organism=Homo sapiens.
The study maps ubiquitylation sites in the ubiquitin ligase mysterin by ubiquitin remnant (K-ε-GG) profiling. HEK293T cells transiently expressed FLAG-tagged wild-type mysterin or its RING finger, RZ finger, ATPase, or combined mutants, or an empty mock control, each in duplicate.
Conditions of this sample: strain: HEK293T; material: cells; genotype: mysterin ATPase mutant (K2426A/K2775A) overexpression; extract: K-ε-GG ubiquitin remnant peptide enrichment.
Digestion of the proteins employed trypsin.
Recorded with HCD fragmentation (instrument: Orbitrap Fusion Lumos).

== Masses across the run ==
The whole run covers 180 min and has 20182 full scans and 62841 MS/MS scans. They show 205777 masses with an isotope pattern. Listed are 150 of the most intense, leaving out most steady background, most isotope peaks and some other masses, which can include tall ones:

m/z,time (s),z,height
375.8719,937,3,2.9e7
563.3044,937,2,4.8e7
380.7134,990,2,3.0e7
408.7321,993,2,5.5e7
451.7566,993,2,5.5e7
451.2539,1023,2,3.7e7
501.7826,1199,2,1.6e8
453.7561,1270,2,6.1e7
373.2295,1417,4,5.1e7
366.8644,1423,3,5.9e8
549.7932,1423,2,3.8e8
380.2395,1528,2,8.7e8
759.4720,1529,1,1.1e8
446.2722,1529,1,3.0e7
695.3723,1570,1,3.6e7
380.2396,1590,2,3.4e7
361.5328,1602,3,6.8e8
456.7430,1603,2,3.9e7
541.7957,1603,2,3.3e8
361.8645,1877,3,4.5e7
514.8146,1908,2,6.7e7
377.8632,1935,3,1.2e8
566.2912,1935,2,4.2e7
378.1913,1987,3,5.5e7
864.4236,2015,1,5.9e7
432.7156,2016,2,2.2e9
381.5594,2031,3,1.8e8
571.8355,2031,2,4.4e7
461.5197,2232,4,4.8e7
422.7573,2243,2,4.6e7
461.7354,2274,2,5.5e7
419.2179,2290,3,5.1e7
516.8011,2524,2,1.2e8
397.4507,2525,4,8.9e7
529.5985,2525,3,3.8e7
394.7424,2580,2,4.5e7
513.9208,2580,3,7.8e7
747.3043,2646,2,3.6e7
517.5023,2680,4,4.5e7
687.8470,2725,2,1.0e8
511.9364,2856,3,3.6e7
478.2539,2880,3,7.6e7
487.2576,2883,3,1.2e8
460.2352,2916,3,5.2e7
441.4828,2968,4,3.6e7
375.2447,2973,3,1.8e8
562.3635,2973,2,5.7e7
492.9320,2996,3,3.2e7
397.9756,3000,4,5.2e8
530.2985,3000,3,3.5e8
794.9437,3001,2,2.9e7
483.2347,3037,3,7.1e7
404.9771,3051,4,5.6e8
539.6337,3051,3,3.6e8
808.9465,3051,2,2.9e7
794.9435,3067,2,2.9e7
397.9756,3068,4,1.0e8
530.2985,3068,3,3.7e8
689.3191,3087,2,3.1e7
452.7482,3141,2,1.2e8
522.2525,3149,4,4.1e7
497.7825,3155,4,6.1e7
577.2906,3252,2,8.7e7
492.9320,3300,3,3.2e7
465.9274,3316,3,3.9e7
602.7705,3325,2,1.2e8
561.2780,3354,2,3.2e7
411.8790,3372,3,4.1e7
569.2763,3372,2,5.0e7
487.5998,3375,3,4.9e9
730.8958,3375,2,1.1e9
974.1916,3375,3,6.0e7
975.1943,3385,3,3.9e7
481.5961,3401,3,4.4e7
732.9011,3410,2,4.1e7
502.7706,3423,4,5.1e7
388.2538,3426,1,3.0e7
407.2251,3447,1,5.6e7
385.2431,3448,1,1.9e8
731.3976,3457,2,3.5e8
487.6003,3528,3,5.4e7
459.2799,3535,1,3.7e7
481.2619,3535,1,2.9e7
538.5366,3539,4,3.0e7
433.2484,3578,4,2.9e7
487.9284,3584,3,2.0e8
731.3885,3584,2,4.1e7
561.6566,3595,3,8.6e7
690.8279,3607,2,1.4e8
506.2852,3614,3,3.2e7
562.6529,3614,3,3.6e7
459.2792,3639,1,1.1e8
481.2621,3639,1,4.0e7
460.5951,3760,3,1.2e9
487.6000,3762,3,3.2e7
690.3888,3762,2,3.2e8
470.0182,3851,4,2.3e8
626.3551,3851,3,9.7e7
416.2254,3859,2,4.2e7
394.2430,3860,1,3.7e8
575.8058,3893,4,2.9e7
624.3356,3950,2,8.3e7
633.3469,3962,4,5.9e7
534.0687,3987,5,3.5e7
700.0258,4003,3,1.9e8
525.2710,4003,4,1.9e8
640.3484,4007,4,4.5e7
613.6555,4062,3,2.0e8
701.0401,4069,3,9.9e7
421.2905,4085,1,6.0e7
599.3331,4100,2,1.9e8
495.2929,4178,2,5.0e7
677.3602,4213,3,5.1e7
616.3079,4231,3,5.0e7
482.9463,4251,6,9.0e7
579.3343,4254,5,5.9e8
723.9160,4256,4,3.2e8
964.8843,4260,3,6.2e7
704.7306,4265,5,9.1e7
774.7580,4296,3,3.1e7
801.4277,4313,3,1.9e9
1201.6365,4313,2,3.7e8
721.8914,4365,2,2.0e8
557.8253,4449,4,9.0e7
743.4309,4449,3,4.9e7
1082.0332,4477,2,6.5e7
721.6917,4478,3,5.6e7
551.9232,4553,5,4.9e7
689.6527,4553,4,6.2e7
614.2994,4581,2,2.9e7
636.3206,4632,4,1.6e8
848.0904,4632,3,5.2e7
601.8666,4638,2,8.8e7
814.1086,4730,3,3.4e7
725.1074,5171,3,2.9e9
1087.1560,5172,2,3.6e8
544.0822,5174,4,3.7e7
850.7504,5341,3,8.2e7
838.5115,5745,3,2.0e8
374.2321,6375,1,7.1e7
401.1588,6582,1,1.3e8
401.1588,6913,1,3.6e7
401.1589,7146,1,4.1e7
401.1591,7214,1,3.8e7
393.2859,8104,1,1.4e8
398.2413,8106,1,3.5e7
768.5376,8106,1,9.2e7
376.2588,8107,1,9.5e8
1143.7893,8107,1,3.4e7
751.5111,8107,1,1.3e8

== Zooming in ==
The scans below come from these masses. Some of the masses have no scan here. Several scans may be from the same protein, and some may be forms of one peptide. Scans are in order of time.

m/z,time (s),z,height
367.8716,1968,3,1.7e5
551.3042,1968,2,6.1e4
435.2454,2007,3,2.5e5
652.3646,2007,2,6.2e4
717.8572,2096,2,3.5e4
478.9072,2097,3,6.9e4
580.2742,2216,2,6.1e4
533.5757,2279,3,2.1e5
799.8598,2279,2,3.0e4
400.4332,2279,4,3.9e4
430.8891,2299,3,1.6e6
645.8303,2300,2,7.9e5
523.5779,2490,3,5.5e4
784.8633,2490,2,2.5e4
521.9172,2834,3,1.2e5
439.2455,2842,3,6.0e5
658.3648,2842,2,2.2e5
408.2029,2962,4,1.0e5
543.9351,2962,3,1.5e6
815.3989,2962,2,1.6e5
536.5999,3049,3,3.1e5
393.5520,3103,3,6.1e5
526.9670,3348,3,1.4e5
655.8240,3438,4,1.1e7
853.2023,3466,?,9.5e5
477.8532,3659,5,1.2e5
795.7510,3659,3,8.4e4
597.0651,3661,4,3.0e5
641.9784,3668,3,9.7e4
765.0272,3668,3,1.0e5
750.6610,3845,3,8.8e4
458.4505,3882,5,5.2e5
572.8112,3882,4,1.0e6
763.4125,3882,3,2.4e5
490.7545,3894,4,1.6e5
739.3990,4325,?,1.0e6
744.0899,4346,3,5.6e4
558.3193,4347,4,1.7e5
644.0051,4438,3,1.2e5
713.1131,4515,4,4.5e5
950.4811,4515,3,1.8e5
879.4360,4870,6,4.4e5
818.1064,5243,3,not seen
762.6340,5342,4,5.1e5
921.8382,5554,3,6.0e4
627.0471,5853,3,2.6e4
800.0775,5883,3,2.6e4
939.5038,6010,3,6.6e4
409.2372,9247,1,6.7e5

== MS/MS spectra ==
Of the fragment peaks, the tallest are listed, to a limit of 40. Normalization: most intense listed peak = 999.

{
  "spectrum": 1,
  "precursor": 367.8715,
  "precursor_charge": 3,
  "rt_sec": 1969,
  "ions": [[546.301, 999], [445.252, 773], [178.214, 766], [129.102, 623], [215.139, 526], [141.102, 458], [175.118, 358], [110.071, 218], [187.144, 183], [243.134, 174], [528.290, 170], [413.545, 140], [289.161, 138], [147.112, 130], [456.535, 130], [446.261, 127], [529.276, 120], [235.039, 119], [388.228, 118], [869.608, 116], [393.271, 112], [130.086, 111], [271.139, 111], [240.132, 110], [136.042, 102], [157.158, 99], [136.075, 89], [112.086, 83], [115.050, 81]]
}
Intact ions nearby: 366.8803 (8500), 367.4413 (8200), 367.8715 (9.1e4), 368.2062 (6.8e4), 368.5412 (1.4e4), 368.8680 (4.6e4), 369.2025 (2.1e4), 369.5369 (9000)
Interpretation: LEAK[GG]TGVNR (almost certain)
Protein: Receptor expression-enhancing protein 5 (REEP5, Q00765)
Explained peaks: 112.086: Imm-R-NH3, 175.118: y1, 215.139: a2, 243.134: b2, 271.139: internal GVN, 289.161: y2, 388.228: y3, 445.252: y4, 528.290: y5-H2O, 529.276: y5-NH3, 546.301: y5

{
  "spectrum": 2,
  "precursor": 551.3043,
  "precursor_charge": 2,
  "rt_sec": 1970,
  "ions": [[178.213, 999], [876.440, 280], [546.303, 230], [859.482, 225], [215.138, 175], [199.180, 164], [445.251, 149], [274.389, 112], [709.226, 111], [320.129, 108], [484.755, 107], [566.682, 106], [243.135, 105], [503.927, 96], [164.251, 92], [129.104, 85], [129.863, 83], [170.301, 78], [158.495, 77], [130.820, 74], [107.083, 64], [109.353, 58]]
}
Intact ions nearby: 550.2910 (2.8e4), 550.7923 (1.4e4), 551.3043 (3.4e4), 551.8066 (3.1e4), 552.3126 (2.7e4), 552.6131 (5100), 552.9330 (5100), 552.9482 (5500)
Same neutral mass as scan 1, at another charge and at about the same time. Shared peaks include that scan's b2, y4 and y5.
Interpretation: LEAK[GG]TGVNR (highly likely)
Protein: Receptor expression-enhancing protein 5 (REEP5, Q00765)
Explained peaks: 215.138: a2, 243.135: b2, 445.251: y4, 546.303: y5, 859.482: y7

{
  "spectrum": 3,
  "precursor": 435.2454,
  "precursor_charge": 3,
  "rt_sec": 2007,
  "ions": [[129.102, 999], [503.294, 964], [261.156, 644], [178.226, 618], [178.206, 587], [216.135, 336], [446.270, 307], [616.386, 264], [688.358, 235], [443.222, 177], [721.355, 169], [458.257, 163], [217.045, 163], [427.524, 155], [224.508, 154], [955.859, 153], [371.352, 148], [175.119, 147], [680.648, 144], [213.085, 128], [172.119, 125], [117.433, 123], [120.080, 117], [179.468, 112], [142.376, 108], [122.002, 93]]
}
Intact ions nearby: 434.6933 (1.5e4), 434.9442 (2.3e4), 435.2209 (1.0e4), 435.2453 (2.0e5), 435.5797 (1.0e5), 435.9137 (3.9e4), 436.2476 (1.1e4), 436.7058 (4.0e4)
Interpretation: SKIETEIK[GG]NK (almost certain)
Protein: Calcyclin-binding protein (CACYBP, Q9HB71)
Explained peaks: 129.102: y1-H2O, 216.135: b2, 261.156: y2, 458.257: b4, 503.294: y3, 616.386: y4, 688.358: b6

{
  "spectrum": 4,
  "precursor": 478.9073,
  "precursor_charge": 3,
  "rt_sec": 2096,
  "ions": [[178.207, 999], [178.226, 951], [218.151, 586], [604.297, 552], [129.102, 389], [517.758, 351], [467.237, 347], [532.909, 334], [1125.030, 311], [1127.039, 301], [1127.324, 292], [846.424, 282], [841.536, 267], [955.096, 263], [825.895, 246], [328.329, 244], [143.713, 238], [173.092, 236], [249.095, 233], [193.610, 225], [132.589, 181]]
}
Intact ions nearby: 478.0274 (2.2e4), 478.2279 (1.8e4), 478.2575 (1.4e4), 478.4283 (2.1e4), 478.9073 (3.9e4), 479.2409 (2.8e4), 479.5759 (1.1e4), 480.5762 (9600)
Interpretation: EAISTSK[GG]EQEAK (highly likely)
Protein: Synaptosomal-associated protein 29 (SNAP29, O95721)
Explained peaks: 129.102: y1-H2O, 173.092: a2, 218.151: y2, 467.237: y7++, 517.758: y8++, 604.297: y5, 846.424: y6

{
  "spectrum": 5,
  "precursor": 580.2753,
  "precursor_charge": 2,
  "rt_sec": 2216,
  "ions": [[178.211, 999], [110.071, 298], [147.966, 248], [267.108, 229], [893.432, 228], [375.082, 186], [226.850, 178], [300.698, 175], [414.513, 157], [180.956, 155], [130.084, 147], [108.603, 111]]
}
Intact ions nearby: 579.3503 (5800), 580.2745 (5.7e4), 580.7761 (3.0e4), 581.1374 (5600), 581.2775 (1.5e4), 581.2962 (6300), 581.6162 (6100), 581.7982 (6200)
Interpretation: HESQMDSVVK (about even)
Protein: Receptor expression-enhancing protein 5 (REEP5, Q00765), if the peptide is right
Explained peaks: 110.071: Imm-H, 130.084: y1-NH3, 267.108: b2, 893.432: y8

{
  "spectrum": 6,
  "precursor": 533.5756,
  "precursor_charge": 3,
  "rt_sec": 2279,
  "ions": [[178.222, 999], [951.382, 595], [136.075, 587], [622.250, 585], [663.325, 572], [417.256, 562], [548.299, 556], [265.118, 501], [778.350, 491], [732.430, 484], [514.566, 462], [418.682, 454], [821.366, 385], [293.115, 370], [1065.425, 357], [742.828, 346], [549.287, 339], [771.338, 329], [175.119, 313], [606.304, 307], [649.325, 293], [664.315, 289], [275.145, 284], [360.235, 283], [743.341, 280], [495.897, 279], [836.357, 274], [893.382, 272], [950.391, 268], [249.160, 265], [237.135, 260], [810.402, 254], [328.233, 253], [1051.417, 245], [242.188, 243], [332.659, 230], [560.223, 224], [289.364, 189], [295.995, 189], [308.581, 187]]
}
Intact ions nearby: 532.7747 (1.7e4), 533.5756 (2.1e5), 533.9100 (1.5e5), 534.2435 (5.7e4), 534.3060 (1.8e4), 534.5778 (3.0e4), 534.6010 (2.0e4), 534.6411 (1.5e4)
Interpretation: KIYEDGDDDMK[GG]R (almost certain)
Protein: Calcyclin-binding protein (CACYBP, Q9HB71)
Explained peaks: 136.075: Imm-Y, 175.119: y1, 242.188: b2, 417.256: y2, 548.299: y3, 649.325: b5, 663.325: y4, 778.350: y5, 821.366: b7, 893.382: y6, 950.391: y7, 1051.417: b9, 1065.425: y8

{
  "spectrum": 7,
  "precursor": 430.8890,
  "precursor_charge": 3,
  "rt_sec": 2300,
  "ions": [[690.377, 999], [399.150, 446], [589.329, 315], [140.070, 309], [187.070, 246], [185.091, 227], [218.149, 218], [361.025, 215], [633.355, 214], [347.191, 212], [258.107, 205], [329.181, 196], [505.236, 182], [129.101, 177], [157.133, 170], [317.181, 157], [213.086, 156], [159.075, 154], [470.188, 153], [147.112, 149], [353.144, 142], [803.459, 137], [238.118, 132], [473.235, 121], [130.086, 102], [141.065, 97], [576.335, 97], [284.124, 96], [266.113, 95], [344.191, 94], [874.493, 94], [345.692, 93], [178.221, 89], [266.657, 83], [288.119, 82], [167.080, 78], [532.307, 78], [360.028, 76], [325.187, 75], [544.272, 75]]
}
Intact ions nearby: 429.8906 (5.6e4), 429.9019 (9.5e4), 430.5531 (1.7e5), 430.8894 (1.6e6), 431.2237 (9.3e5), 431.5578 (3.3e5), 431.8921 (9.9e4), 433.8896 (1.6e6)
Interpretation: ETADAITK[GG]EAK (almost certain)
Protein: Receptor expression-enhancing protein 5 (REEP5, Q00765)
Explained peaks: 129.101: y1-H2O, 130.086: y1-NH3, 147.112: y1, 159.075: internal AD-CO, 187.070: internal AD, 213.086: b2-H2O, 218.149: y2, 258.107: internal ADA, 284.124: b3-H2O, 288.119: internal TAD, 329.181: y3-H2O, 344.191: internal TK[GG], 345.692: y5++, 347.191: y3, 399.150: b4-H2O, 470.188: b5-H2O, 473.235: internal TK[GG]E, 544.272: internal TK[GG]EA, 589.329: y4, 690.377: y5, 803.459: y6, 874.493: y7

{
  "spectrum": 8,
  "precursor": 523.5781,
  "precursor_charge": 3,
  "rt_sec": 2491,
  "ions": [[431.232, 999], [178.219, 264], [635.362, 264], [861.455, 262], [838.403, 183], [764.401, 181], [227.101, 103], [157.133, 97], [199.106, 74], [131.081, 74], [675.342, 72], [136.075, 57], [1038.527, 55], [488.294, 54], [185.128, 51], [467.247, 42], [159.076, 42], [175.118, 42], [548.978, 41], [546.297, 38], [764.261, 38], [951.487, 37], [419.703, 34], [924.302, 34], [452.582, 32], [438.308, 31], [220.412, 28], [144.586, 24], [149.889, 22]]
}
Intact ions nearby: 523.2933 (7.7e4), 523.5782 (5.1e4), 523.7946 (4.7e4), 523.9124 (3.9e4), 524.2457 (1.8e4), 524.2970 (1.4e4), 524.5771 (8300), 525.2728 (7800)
Interpretation: SADEQSIYEK[GG]ER (almost certain)
Protein: SWI/SNF-related matrix-associated actin-dependent regulator of chromatin subfamily A containing DEAD/H box 1 (SMARCAD1, Q9H4L7)
Explained peaks: 131.081: a2, 136.075: Imm-Y, 159.076: b2, 175.118: y1, 419.703: y5++, 467.247: y6-H2O++, 546.297: y3, 675.342: y4, 838.403: y5, 951.487: y6, 1038.527: y7

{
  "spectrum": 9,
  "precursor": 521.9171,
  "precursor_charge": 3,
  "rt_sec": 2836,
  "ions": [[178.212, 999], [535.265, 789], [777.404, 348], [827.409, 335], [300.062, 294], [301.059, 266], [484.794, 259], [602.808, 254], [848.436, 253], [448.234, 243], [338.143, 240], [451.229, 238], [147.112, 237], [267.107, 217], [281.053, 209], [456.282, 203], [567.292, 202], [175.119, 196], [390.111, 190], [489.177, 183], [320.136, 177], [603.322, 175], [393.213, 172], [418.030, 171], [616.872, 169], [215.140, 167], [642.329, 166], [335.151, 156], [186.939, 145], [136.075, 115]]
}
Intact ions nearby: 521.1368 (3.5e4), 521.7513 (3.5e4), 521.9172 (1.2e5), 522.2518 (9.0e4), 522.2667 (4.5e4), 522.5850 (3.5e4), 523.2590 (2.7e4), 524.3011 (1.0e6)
Interpretation: C[Carbamidomethyl]NDVINAK[GG]SIC[Carbamidomethyl]R (almost certain)
Protein: WD repeat and HMG-box DNA-binding protein 1 (WDHD1, O75717)
Explained peaks: 175.119: y1, 335.151: y2, 390.111: b3, 448.234: y3, 489.177: b4, 535.265: y4, 777.404: y5, 848.436: y6

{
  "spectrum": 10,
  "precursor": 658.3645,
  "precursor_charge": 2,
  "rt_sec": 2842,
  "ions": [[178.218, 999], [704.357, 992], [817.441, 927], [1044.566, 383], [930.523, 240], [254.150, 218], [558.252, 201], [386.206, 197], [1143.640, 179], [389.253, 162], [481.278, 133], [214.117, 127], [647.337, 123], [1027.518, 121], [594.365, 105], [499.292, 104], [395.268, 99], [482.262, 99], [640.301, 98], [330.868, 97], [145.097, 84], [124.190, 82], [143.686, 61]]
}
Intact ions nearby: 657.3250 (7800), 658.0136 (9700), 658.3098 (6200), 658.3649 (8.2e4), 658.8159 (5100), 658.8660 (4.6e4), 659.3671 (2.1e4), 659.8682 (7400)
Interpretation: ATVNLLGEEK[GG]K (highly likely); or ATVNLLGEEKK[GG] (less likely)
Protein: Receptor expression-enhancing protein 5 (REEP5, Q00765)
Explained peaks (top candidate): 145.097: a2, 214.117: internal VN, 254.150: b3-H2O, 386.206: b4, 389.253: y2, 481.278: b5-H2O, 482.262: b5-NH3, 499.292: b5, 558.252: internal GEEK[GG], 594.365: b6-H2O, 647.337: y4, 704.357: y5, 817.441: y6, 930.523: y7, 1044.566: y8, 1143.640: y9

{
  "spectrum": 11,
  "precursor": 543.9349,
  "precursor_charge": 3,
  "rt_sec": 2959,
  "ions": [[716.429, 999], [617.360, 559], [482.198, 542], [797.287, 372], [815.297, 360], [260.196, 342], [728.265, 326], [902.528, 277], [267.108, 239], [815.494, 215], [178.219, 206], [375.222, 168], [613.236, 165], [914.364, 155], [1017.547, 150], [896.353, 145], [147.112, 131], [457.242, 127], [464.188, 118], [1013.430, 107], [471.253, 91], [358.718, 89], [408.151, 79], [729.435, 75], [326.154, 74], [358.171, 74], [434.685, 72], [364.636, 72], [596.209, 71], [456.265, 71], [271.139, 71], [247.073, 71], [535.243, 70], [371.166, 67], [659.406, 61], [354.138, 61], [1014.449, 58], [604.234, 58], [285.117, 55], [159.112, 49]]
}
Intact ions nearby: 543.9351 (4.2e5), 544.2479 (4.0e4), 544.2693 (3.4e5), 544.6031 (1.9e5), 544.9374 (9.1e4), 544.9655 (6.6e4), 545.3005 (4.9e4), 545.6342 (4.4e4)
Interpretation: HESQMDSVVK[GG]DLK (almost certain)
Protein: Receptor expression-enhancing protein 5 (REEP5, Q00765)
Explained peaks: 147.112: y1, 247.073: internal MD, 260.196: y2, 267.108: b2, 354.138: b3, 358.171: internal K[GG]D, 358.718: y5++, 364.636: b6++, 375.222: y3, 408.151: b7++, 457.242: internal VK[GG]D, 464.188: b4-H2O, 471.253: internal K[GG]DL, 482.198: b4, 596.209: b5-NH3, 613.236: b5, 617.360: y4, 716.429: y5, 728.265: b6, 797.287: b7-H2O, 815.297: b7, 815.494: y6, 896.353: b8-H2O, 902.528: y7, 914.364: b8, 1013.430: b9, 1017.547: y8

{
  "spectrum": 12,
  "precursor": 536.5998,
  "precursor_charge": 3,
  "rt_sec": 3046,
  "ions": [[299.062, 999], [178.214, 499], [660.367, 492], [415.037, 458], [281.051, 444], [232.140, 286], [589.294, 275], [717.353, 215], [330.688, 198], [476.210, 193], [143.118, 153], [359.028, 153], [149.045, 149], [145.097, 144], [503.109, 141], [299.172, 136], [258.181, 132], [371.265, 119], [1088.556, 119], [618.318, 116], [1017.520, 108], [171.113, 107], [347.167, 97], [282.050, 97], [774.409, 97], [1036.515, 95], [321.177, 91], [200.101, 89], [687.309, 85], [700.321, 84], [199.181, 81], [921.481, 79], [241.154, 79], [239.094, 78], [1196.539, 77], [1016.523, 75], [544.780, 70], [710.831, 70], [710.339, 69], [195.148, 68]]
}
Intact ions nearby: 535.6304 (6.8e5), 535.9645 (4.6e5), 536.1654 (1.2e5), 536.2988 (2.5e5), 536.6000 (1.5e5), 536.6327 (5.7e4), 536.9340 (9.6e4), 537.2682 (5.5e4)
Interpretation: VAQLC[Carbamidomethyl]DFNPK[GG]SSK (almost certain)
Protein: Clathrin light chain B (CLTB, P09497)
Explained peaks: 143.118: a2, 171.113: b2, 299.172: b3, 321.177: y3, 330.688: y5++, 660.367: y5, 687.309: b6, 710.339: y11-H2O++, 710.831: y11-NH3++, 774.409: y6, 921.481: y7, 1036.515: y8, 1196.539: y9

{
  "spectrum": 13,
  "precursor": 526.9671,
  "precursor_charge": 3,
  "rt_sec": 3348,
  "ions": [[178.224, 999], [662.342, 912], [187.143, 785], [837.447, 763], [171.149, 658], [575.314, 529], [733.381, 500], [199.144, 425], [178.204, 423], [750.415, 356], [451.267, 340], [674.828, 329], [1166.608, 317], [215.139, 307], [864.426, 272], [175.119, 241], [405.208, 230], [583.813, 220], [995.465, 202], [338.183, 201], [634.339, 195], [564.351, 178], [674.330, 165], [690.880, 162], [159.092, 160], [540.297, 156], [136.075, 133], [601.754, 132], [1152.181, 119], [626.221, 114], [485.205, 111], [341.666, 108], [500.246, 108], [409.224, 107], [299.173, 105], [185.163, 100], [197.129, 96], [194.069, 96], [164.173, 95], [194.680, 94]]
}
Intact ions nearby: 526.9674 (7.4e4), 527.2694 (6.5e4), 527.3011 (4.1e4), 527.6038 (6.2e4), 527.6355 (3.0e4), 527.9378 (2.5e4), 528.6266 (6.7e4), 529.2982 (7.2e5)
Interpretation: VVITSK[GG]SGEILYR (almost certain)
Protein: 1,4-alpha-glucan-branching enzyme (GBE1, Q04446)
Explained peaks: 136.075: Imm-Y, 171.149: a2, 175.119: y1, 187.143: internal IT-CO, 197.129: internal IT-H2O, 199.144: b2, 215.139: internal IT, 338.183: y2, 451.267: y3, 540.297: y8++, 564.351: y4, 583.813: y9++, 634.339: y10++, 690.880: y11++, 750.415: y6, 837.447: y7, 1166.608: y9

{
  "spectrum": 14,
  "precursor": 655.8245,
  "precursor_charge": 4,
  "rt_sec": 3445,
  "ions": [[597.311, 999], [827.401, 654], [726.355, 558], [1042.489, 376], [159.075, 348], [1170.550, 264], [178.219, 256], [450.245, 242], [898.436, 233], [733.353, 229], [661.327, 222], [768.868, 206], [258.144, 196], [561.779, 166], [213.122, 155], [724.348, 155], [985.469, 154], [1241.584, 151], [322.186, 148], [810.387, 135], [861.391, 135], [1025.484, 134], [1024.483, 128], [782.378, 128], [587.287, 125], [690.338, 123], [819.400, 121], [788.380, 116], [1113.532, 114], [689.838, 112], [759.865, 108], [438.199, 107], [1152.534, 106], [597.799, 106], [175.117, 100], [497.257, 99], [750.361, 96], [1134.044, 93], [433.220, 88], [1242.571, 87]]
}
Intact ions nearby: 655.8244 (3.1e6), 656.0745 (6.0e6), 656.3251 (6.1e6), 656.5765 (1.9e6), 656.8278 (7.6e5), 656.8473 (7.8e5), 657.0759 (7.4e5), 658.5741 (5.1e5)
Interpretation: unknown

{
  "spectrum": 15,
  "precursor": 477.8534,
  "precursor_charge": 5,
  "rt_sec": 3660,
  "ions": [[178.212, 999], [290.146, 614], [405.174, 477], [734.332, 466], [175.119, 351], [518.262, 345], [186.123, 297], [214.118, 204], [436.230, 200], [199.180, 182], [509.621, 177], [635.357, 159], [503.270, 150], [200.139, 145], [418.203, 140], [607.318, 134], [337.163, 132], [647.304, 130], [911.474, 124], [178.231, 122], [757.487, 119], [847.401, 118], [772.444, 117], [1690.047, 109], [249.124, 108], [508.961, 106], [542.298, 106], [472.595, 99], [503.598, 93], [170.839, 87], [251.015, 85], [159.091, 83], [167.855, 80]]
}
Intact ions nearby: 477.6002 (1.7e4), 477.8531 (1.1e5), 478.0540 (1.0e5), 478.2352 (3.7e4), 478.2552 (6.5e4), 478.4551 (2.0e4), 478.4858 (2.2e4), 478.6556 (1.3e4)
Interpretation: VNVDK[GG]VLERDQKLSELDDR (about even); or VNVDKVLERDQK[GG]LSELDDR (less likely)
Protein: Vesicle-associated membrane protein 3 (VAMP3, Q15836) (or a close relative)
Explained peaks (top candidate): 175.119: y1, 186.123: a2, 214.118: b2, 290.146: y2, 405.174: y3, 518.262: y4, 647.304: y5, 734.332: y6, 847.401: y7

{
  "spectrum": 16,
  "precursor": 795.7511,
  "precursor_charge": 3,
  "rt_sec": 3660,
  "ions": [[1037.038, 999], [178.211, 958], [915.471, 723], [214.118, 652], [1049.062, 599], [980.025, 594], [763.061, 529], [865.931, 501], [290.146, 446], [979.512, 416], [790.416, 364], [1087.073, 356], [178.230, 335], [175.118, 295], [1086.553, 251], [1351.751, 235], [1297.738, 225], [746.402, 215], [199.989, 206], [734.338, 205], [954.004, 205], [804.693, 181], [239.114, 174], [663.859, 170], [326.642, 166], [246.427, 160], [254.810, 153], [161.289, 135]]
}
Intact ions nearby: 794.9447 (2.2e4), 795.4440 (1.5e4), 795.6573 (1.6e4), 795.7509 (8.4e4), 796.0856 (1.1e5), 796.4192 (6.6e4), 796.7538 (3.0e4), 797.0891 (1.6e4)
Interpretation: VNVDKVLERDQK[GG]LSELDDR (highly likely)
Protein: Vesicle-associated membrane protein 3 (VAMP3, Q15836) (or a close relative)
Explained peaks: 175.118: y1, 214.118: b2, 290.146: y2, 734.338: y6, 865.931: y13++, 915.471: y14++, 979.512: y15++, 1037.038: y16++, 1086.553: y17++

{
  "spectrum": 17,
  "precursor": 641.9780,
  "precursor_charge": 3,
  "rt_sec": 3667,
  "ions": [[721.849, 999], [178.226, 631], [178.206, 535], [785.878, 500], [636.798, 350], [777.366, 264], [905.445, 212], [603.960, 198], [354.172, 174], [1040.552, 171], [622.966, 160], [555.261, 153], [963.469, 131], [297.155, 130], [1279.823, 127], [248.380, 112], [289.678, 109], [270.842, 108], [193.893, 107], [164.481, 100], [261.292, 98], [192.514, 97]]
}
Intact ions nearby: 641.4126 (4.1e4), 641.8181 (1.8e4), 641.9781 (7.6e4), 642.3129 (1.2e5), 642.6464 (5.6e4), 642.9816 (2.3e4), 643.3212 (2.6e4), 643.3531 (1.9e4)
Interpretation: [Gln->pyro-Glu]-QK[GG]QGIYEEYEDIRR (highly likely)
Protein: Tyrosine-protein phosphatase non-receptor type 9 (PTPN9, P43378)
Explained peaks: 354.172: b2, 555.261: y8++, 636.798: y9++, 721.849: y11++, 777.366: y12-NH3++, 785.878: y12++, 963.469: y7-NH3

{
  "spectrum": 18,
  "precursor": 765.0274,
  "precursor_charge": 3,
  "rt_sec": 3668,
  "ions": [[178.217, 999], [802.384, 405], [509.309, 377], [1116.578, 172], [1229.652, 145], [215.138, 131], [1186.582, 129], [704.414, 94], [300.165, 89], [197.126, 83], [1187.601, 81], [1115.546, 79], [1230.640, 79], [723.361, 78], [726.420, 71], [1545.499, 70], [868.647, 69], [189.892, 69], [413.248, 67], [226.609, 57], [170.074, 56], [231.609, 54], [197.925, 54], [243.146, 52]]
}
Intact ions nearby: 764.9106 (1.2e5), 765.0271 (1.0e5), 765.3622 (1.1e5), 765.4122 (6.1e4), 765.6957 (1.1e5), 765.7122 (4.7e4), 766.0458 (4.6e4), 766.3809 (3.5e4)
Interpretation: ELEQYGQC[Carbamidomethyl]VAAK[GG]PESWQR (about even)
Protein: Coiled-coil-helix-coiled-coil-helix domain-containing protein 5 (CHCHD5, Q9BSY4), if the peptide is right
Explained peaks: 215.138: a2, 723.361: y11++, 802.384: y6, 1115.546: y8, 1186.582: y9

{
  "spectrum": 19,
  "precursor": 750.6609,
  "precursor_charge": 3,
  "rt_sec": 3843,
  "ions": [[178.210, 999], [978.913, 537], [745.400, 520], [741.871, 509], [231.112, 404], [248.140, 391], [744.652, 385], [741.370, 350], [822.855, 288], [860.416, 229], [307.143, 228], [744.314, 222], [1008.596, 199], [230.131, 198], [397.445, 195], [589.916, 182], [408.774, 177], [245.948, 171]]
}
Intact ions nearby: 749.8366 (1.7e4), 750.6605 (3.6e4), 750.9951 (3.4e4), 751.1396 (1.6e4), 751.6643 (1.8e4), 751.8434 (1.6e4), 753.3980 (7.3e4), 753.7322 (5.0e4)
Interpretation: unknown

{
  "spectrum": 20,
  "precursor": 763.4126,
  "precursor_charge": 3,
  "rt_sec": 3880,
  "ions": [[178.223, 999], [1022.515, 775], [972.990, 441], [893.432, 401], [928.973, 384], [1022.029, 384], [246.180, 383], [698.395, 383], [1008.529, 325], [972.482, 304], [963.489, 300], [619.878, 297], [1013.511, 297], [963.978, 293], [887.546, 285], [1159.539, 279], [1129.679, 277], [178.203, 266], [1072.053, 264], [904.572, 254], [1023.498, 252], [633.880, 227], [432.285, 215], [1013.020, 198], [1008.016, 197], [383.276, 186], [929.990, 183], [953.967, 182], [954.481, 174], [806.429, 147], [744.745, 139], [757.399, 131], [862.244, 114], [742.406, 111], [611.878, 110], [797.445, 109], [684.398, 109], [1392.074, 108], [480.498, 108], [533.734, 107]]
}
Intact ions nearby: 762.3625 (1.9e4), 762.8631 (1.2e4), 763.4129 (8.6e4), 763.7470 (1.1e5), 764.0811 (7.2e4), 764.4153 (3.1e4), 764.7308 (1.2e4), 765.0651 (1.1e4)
Interpretation: IIRPFFLK[GG]HESQMDSVVK (highly likely)
Protein: Receptor expression-enhancing protein 5 (REEP5, Q00765)
Explained peaks: 246.180: y2, 383.276: b3, 432.285: y4, 633.880: b9++, 698.395: b10++, 757.399: precursor-H2O+++, 887.546: b7, 893.432: y8, 928.973: b14++, 963.489: b15-H2O++, 963.978: b15-NH3++, 972.482: b15++, 972.990: b15++ isotope, 1013.020: b16-H2O++, 1013.511: b16-NH3++, 1022.029: b16++, 1022.515: y16-H2O++, 1129.679: b8, 1159.539: y10

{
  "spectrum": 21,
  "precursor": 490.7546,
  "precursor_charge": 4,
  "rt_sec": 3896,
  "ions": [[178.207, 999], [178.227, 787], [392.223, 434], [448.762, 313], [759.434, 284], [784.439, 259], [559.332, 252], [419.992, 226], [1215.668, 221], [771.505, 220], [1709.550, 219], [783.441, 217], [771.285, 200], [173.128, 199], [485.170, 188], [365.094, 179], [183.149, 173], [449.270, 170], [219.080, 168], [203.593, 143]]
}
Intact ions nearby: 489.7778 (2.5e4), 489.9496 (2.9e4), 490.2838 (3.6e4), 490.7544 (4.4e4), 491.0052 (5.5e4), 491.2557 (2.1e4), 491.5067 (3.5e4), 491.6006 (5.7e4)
Interpretation: DMK[GG]SNNIFLHEGLTVK (about even)
Protein: RAF proto-oncogene serine/threonine-protein kinase (RAF1, P04049), if the peptide is right
Explained peaks: 219.080: a2, 392.223: y7++, 448.762: y8++, 783.441: y7

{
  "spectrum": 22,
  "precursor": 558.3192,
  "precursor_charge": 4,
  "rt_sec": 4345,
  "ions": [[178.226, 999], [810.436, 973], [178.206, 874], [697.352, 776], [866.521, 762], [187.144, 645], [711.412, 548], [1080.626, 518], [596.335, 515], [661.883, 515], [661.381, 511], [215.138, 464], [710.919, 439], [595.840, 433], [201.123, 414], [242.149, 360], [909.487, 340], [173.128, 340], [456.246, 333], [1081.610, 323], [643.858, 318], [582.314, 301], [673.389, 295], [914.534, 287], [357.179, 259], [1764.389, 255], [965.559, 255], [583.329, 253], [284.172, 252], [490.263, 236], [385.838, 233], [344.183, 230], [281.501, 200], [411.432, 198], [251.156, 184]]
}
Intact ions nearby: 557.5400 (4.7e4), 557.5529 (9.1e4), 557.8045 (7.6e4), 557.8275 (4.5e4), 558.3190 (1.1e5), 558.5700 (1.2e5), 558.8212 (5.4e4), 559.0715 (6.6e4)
Interpretation: DLKPENIVLQDVGGK[GG]IIHK (highly likely)
Protein: Inhibitor of nuclear factor kappa-B kinase subunit alpha (CHUK, O15111)
Explained peaks: 201.123: a2, 284.172: y2, 357.179: internal ENI, 456.246: internal ENIV, 595.840: y10-H2O++, 661.381: y11++, 661.883: y11++ isotope, 697.352: b6, 710.919: y12++, 810.436: b7, 866.521: y7, 1080.626: y9

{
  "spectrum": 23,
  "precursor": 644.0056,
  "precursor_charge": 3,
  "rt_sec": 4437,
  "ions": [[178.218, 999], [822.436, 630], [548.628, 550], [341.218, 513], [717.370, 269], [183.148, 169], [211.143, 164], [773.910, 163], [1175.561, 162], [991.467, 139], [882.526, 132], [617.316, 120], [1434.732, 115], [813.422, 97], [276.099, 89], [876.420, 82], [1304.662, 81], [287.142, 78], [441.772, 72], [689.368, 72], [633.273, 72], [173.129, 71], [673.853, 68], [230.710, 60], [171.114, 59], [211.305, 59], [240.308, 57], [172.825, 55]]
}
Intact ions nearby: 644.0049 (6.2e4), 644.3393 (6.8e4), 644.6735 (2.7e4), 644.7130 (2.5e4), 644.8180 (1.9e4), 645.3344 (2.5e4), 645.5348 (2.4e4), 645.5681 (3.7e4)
Interpretation: [Acetyl]-MLPLSIK[GG]DDEYKPPK (highly likely)
Protein: Zinc transporter 7 (SLC30A7, Q8NEW0)
Explained peaks: 171.114: y3++, 183.148: internal LP-CO, 211.143: internal LP, 287.142: b2, 341.218: y3, 548.628: y13+++, 617.316: y9++, 673.853: y10++, 717.370: y11++, 773.910: y12++, 813.422: y13-H2O++, 822.436: y13++, 991.467: y8

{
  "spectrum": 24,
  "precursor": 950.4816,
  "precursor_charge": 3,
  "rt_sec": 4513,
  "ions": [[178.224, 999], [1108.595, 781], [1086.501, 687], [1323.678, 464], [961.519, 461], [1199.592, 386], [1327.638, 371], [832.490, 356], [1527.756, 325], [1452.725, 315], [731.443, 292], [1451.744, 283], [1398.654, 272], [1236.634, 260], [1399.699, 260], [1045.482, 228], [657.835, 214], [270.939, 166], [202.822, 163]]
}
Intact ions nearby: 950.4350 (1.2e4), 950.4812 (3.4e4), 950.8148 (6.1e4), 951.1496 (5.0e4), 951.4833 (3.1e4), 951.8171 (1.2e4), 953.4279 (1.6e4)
Interpretation: LSELDDRADALQAGASQFETSAAK[GG]LK (highly likely)
Protein: Vesicle-associated membrane protein 3 (VAMP3, Q15836) (or a close relative)
Explained peaks: 731.443: y6, 832.490: y7, 961.519: y8, 1086.501: b10, 1108.595: y9, 1199.592: b11, 1236.634: y10, 1323.678: y11, 1327.638: b12, 1451.744: y13

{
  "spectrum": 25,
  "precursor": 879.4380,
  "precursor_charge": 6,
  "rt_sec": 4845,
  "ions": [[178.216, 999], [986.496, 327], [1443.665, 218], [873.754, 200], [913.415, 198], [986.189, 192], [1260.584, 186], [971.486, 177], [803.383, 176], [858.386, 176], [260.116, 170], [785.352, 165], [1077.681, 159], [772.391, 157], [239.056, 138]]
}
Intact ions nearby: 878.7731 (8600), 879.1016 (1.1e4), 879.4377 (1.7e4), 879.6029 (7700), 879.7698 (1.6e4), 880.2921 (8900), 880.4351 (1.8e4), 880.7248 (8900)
Interpretation: unassigned

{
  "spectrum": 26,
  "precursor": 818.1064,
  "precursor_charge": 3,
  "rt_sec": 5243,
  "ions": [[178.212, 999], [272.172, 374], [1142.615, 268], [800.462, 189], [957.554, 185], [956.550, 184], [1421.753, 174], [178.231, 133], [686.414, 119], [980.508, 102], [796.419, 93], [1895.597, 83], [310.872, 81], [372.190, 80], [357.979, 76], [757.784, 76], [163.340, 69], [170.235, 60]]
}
Interpretation: EENVK[GG]AALIEVGEGVNLSTIPR (about even)
Protein: Paraneoplastic antigen-like protein 8A (PNMA8A, Q86V59), if the peptide is right
Explained peaks: 272.172: y2, 686.414: y6, 800.462: y7, 956.550: y9, 957.554: y9 isotope, 1142.615: y11

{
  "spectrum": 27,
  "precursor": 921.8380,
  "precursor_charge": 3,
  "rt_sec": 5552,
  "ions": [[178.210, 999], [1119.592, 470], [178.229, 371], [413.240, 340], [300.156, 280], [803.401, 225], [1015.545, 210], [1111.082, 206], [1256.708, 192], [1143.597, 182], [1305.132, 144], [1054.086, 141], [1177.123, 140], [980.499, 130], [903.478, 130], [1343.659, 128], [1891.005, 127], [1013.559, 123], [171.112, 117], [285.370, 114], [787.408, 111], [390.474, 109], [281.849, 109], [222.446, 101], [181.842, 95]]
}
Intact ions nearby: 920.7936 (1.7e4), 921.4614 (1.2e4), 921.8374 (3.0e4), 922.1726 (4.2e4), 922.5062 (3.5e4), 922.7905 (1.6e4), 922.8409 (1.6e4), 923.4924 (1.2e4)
Interpretation: AVELLPDGTANLAK[GG]LQLVVENSAQR (highly likely)
Protein: Coiled-coil domain-containing protein 22 (CCDC22, O60826)
Explained peaks: 171.112: b2, 300.156: b3, 413.240: b4, 803.401: y7, 1013.559: y18++, 1015.545: y9, 1111.082: y20-NH3++, 1119.592: y20++, 1143.597: y10, 1256.708: y11

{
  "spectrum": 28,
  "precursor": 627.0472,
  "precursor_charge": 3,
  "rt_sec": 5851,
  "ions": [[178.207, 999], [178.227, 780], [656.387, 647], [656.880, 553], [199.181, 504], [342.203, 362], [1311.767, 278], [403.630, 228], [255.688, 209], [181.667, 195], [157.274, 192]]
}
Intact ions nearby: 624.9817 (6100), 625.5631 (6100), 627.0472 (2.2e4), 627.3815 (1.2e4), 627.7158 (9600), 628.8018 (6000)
Interpretation: IIDLLPK[GG]VEVALSNIK (about even); or IIDLLPKVEVALSNIK[GG] (less likely)
Protein: Inhibitor of nuclear factor kappa-B kinase subunit alpha (CHUK, O15111), if the peptide is right
Explained peaks (top candidate): 199.181: a2, 342.203: b3, 656.387: y11++, 1311.767: y11

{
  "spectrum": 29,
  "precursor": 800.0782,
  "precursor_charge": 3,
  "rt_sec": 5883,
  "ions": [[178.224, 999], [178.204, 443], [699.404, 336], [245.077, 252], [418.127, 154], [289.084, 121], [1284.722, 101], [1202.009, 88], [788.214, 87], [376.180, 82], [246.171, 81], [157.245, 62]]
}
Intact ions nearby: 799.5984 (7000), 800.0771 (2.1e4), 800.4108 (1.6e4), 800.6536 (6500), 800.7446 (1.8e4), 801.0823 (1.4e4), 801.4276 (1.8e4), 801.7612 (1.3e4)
Interpretation: [Acetyl]-MDELQDVQLTEIK[GG]PLLNDK (highly likely)
Protein: Protein NDRG3 (NDRG3, Q9UGV2)
Explained peaks: 289.084: b2, 376.180: y3, 418.127: b3, 699.404: y6, 1284.722: y10

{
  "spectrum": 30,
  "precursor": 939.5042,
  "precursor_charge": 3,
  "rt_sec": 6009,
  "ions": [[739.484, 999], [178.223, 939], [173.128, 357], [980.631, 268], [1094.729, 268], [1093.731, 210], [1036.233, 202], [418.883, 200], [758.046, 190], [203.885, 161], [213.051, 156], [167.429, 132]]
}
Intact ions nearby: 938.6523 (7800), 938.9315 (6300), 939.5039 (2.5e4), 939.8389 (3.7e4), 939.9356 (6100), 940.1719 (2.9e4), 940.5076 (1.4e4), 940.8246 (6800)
Interpretation: SLSDC[Carbamidomethyl]VNYIVQDSK[GG]IQLPIIQLR (about even)
Protein: Inhibitor of nuclear factor kappa-B kinase subunit alpha (CHUK, O15111), if the peptide is right
Explained peaks: 173.128: a2, 739.484: y6, 980.631: y8, 1093.731: y9, 1094.729: y9 isotope

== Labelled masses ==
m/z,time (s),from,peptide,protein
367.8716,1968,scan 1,LEAK[GG]TGVNR,REEP5
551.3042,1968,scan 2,LEAK[GG]TGVNR,REEP5
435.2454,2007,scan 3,SKIETEIK[GG]NK,CACYBP
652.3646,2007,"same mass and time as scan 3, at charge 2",SKIETEIK[GG]NK,CACYBP
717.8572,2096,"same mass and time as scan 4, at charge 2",EAISTSK[GG]EQEAK,SNAP29
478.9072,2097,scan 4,EAISTSK[GG]EQEAK,SNAP29
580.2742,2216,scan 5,HESQMDSVVK (uncertain),"REEP5, if the peptide is right"
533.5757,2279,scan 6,KIYEDGDDDMK[GG]R,CACYBP
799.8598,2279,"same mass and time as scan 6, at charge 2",KIYEDGDDDMK[GG]R,CACYBP
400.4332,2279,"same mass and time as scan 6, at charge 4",KIYEDGDDDMK[GG]R,CACYBP
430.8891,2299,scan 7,ETADAITK[GG]EAK,REEP5
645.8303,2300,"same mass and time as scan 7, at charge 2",ETADAITK[GG]EAK,REEP5
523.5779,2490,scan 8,SADEQSIYEK[GG]ER,SMARCAD1
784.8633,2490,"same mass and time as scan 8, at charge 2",SADEQSIYEK[GG]ER,SMARCAD1
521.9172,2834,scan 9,C[Carbamidomethyl]NDVINAK[GG]SIC[Carbamidomethyl]R,WDHD1
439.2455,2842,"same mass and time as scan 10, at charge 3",ATVNLLGEEK[GG]K (site uncertain),REEP5
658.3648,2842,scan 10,ATVNLLGEEK[GG]K (site uncertain),REEP5
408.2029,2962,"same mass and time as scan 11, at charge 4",HESQMDSVVK[GG]DLK,REEP5
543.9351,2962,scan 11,HESQMDSVVK[GG]DLK,REEP5
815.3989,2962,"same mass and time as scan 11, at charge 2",HESQMDSVVK[GG]DLK,REEP5
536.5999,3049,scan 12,VAQLC[Carbamidomethyl]DFNPK[GG]SSK,CLTB
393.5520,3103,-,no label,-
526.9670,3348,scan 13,VVITSK[GG]SGEILYR,GBE1
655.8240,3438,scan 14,no label,-
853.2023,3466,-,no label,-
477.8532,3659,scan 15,VNVDK[GG]VLERDQKLSELDDR (site uncertain),VAMP3 (or a close relative)
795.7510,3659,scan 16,VNVDKVLERDQK[GG]LSELDDR,VAMP3 (or a close relative)
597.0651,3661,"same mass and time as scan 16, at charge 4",VNVDKVLERDQK[GG]LSELDDR,VAMP3 (or a close relative)
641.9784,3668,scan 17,[Gln->pyro-Glu]-QK[GG]QGIYEEYEDIRR,PTPN9
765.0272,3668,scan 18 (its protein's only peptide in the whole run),ELEQYGQC[Carbamidomethyl]VAAK[GG]PESWQR (uncertain),"CHCHD5, if the peptide is right (rests on one peptide)"
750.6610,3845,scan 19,no label,-
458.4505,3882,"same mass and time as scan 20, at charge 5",IIRPFFLK[GG]HESQMDSVVK,REEP5
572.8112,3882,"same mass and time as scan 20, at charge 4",IIRPFFLK[GG]HESQMDSVVK,REEP5
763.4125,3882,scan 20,IIRPFFLK[GG]HESQMDSVVK,REEP5
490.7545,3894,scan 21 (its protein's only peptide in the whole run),DMK[GG]SNNIFLHEGLTVK (uncertain),"RAF1, if the peptide is right (rests on one peptide)"
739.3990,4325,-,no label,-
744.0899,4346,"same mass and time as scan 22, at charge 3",DLKPENIVLQDVGGK[GG]IIHK,CHUK
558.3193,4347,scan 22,DLKPENIVLQDVGGK[GG]IIHK,CHUK
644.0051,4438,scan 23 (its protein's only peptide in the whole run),[Acetyl]-MLPLSIK[GG]DDEYKPPK,SLC30A7 (rests on one peptide)
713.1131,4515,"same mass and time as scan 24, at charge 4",LSELDDRADALQAGASQFETSAAK[GG]LK,VAMP3 (or a close relative)
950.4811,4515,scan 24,LSELDDRADALQAGASQFETSAAK[GG]LK,VAMP3 (or a close relative)
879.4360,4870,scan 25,no label,-
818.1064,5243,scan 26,EENVK[GG]AALIEVGEGVNLSTIPR (uncertain),"PNMA8A, if the peptide is right"
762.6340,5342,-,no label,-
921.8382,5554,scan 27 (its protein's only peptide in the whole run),AVELLPDGTANLAK[GG]LQLVVENSAQR,CCDC22 (rests on one peptide)
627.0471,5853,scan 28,IIDLLPK[GG]VEVALSNIK (only a guess),"CHUK, if the peptide is right"
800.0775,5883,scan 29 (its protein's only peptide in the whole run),[Acetyl]-MDELQDVQLTEIK[GG]PLLNDK,NDRG3 (rests on one peptide)
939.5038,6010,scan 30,SLSDC[Carbamidomethyl]VNYIVQDSK[GG]IQLPIIQLR (uncertain),"CHUK, if the peptide is right"
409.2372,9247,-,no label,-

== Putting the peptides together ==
- Scans 1, 2, 7, 10, 11 and 20: 5 peptides of Receptor expression-enhancing protein 5 (REEP5, Q00765). These scans cover residues 26-34, 140-160, 165-175 and 177-187 of its 189 residues. Scan 5 may belong here too.
- Scans 3 and 6: 2 peptides of Calcyclin-binding protein (CACYBP, Q9HB71). These scans cover residues 34-43 and 197-208 of its 228 residues.
- Scans 15, 16 and 24: 2 peptides of Vesicle-associated membrane protein 3 (VAMP3, Q15836). These scans cover residues 31-68 of its 100 residues. Each could also come from a close relative.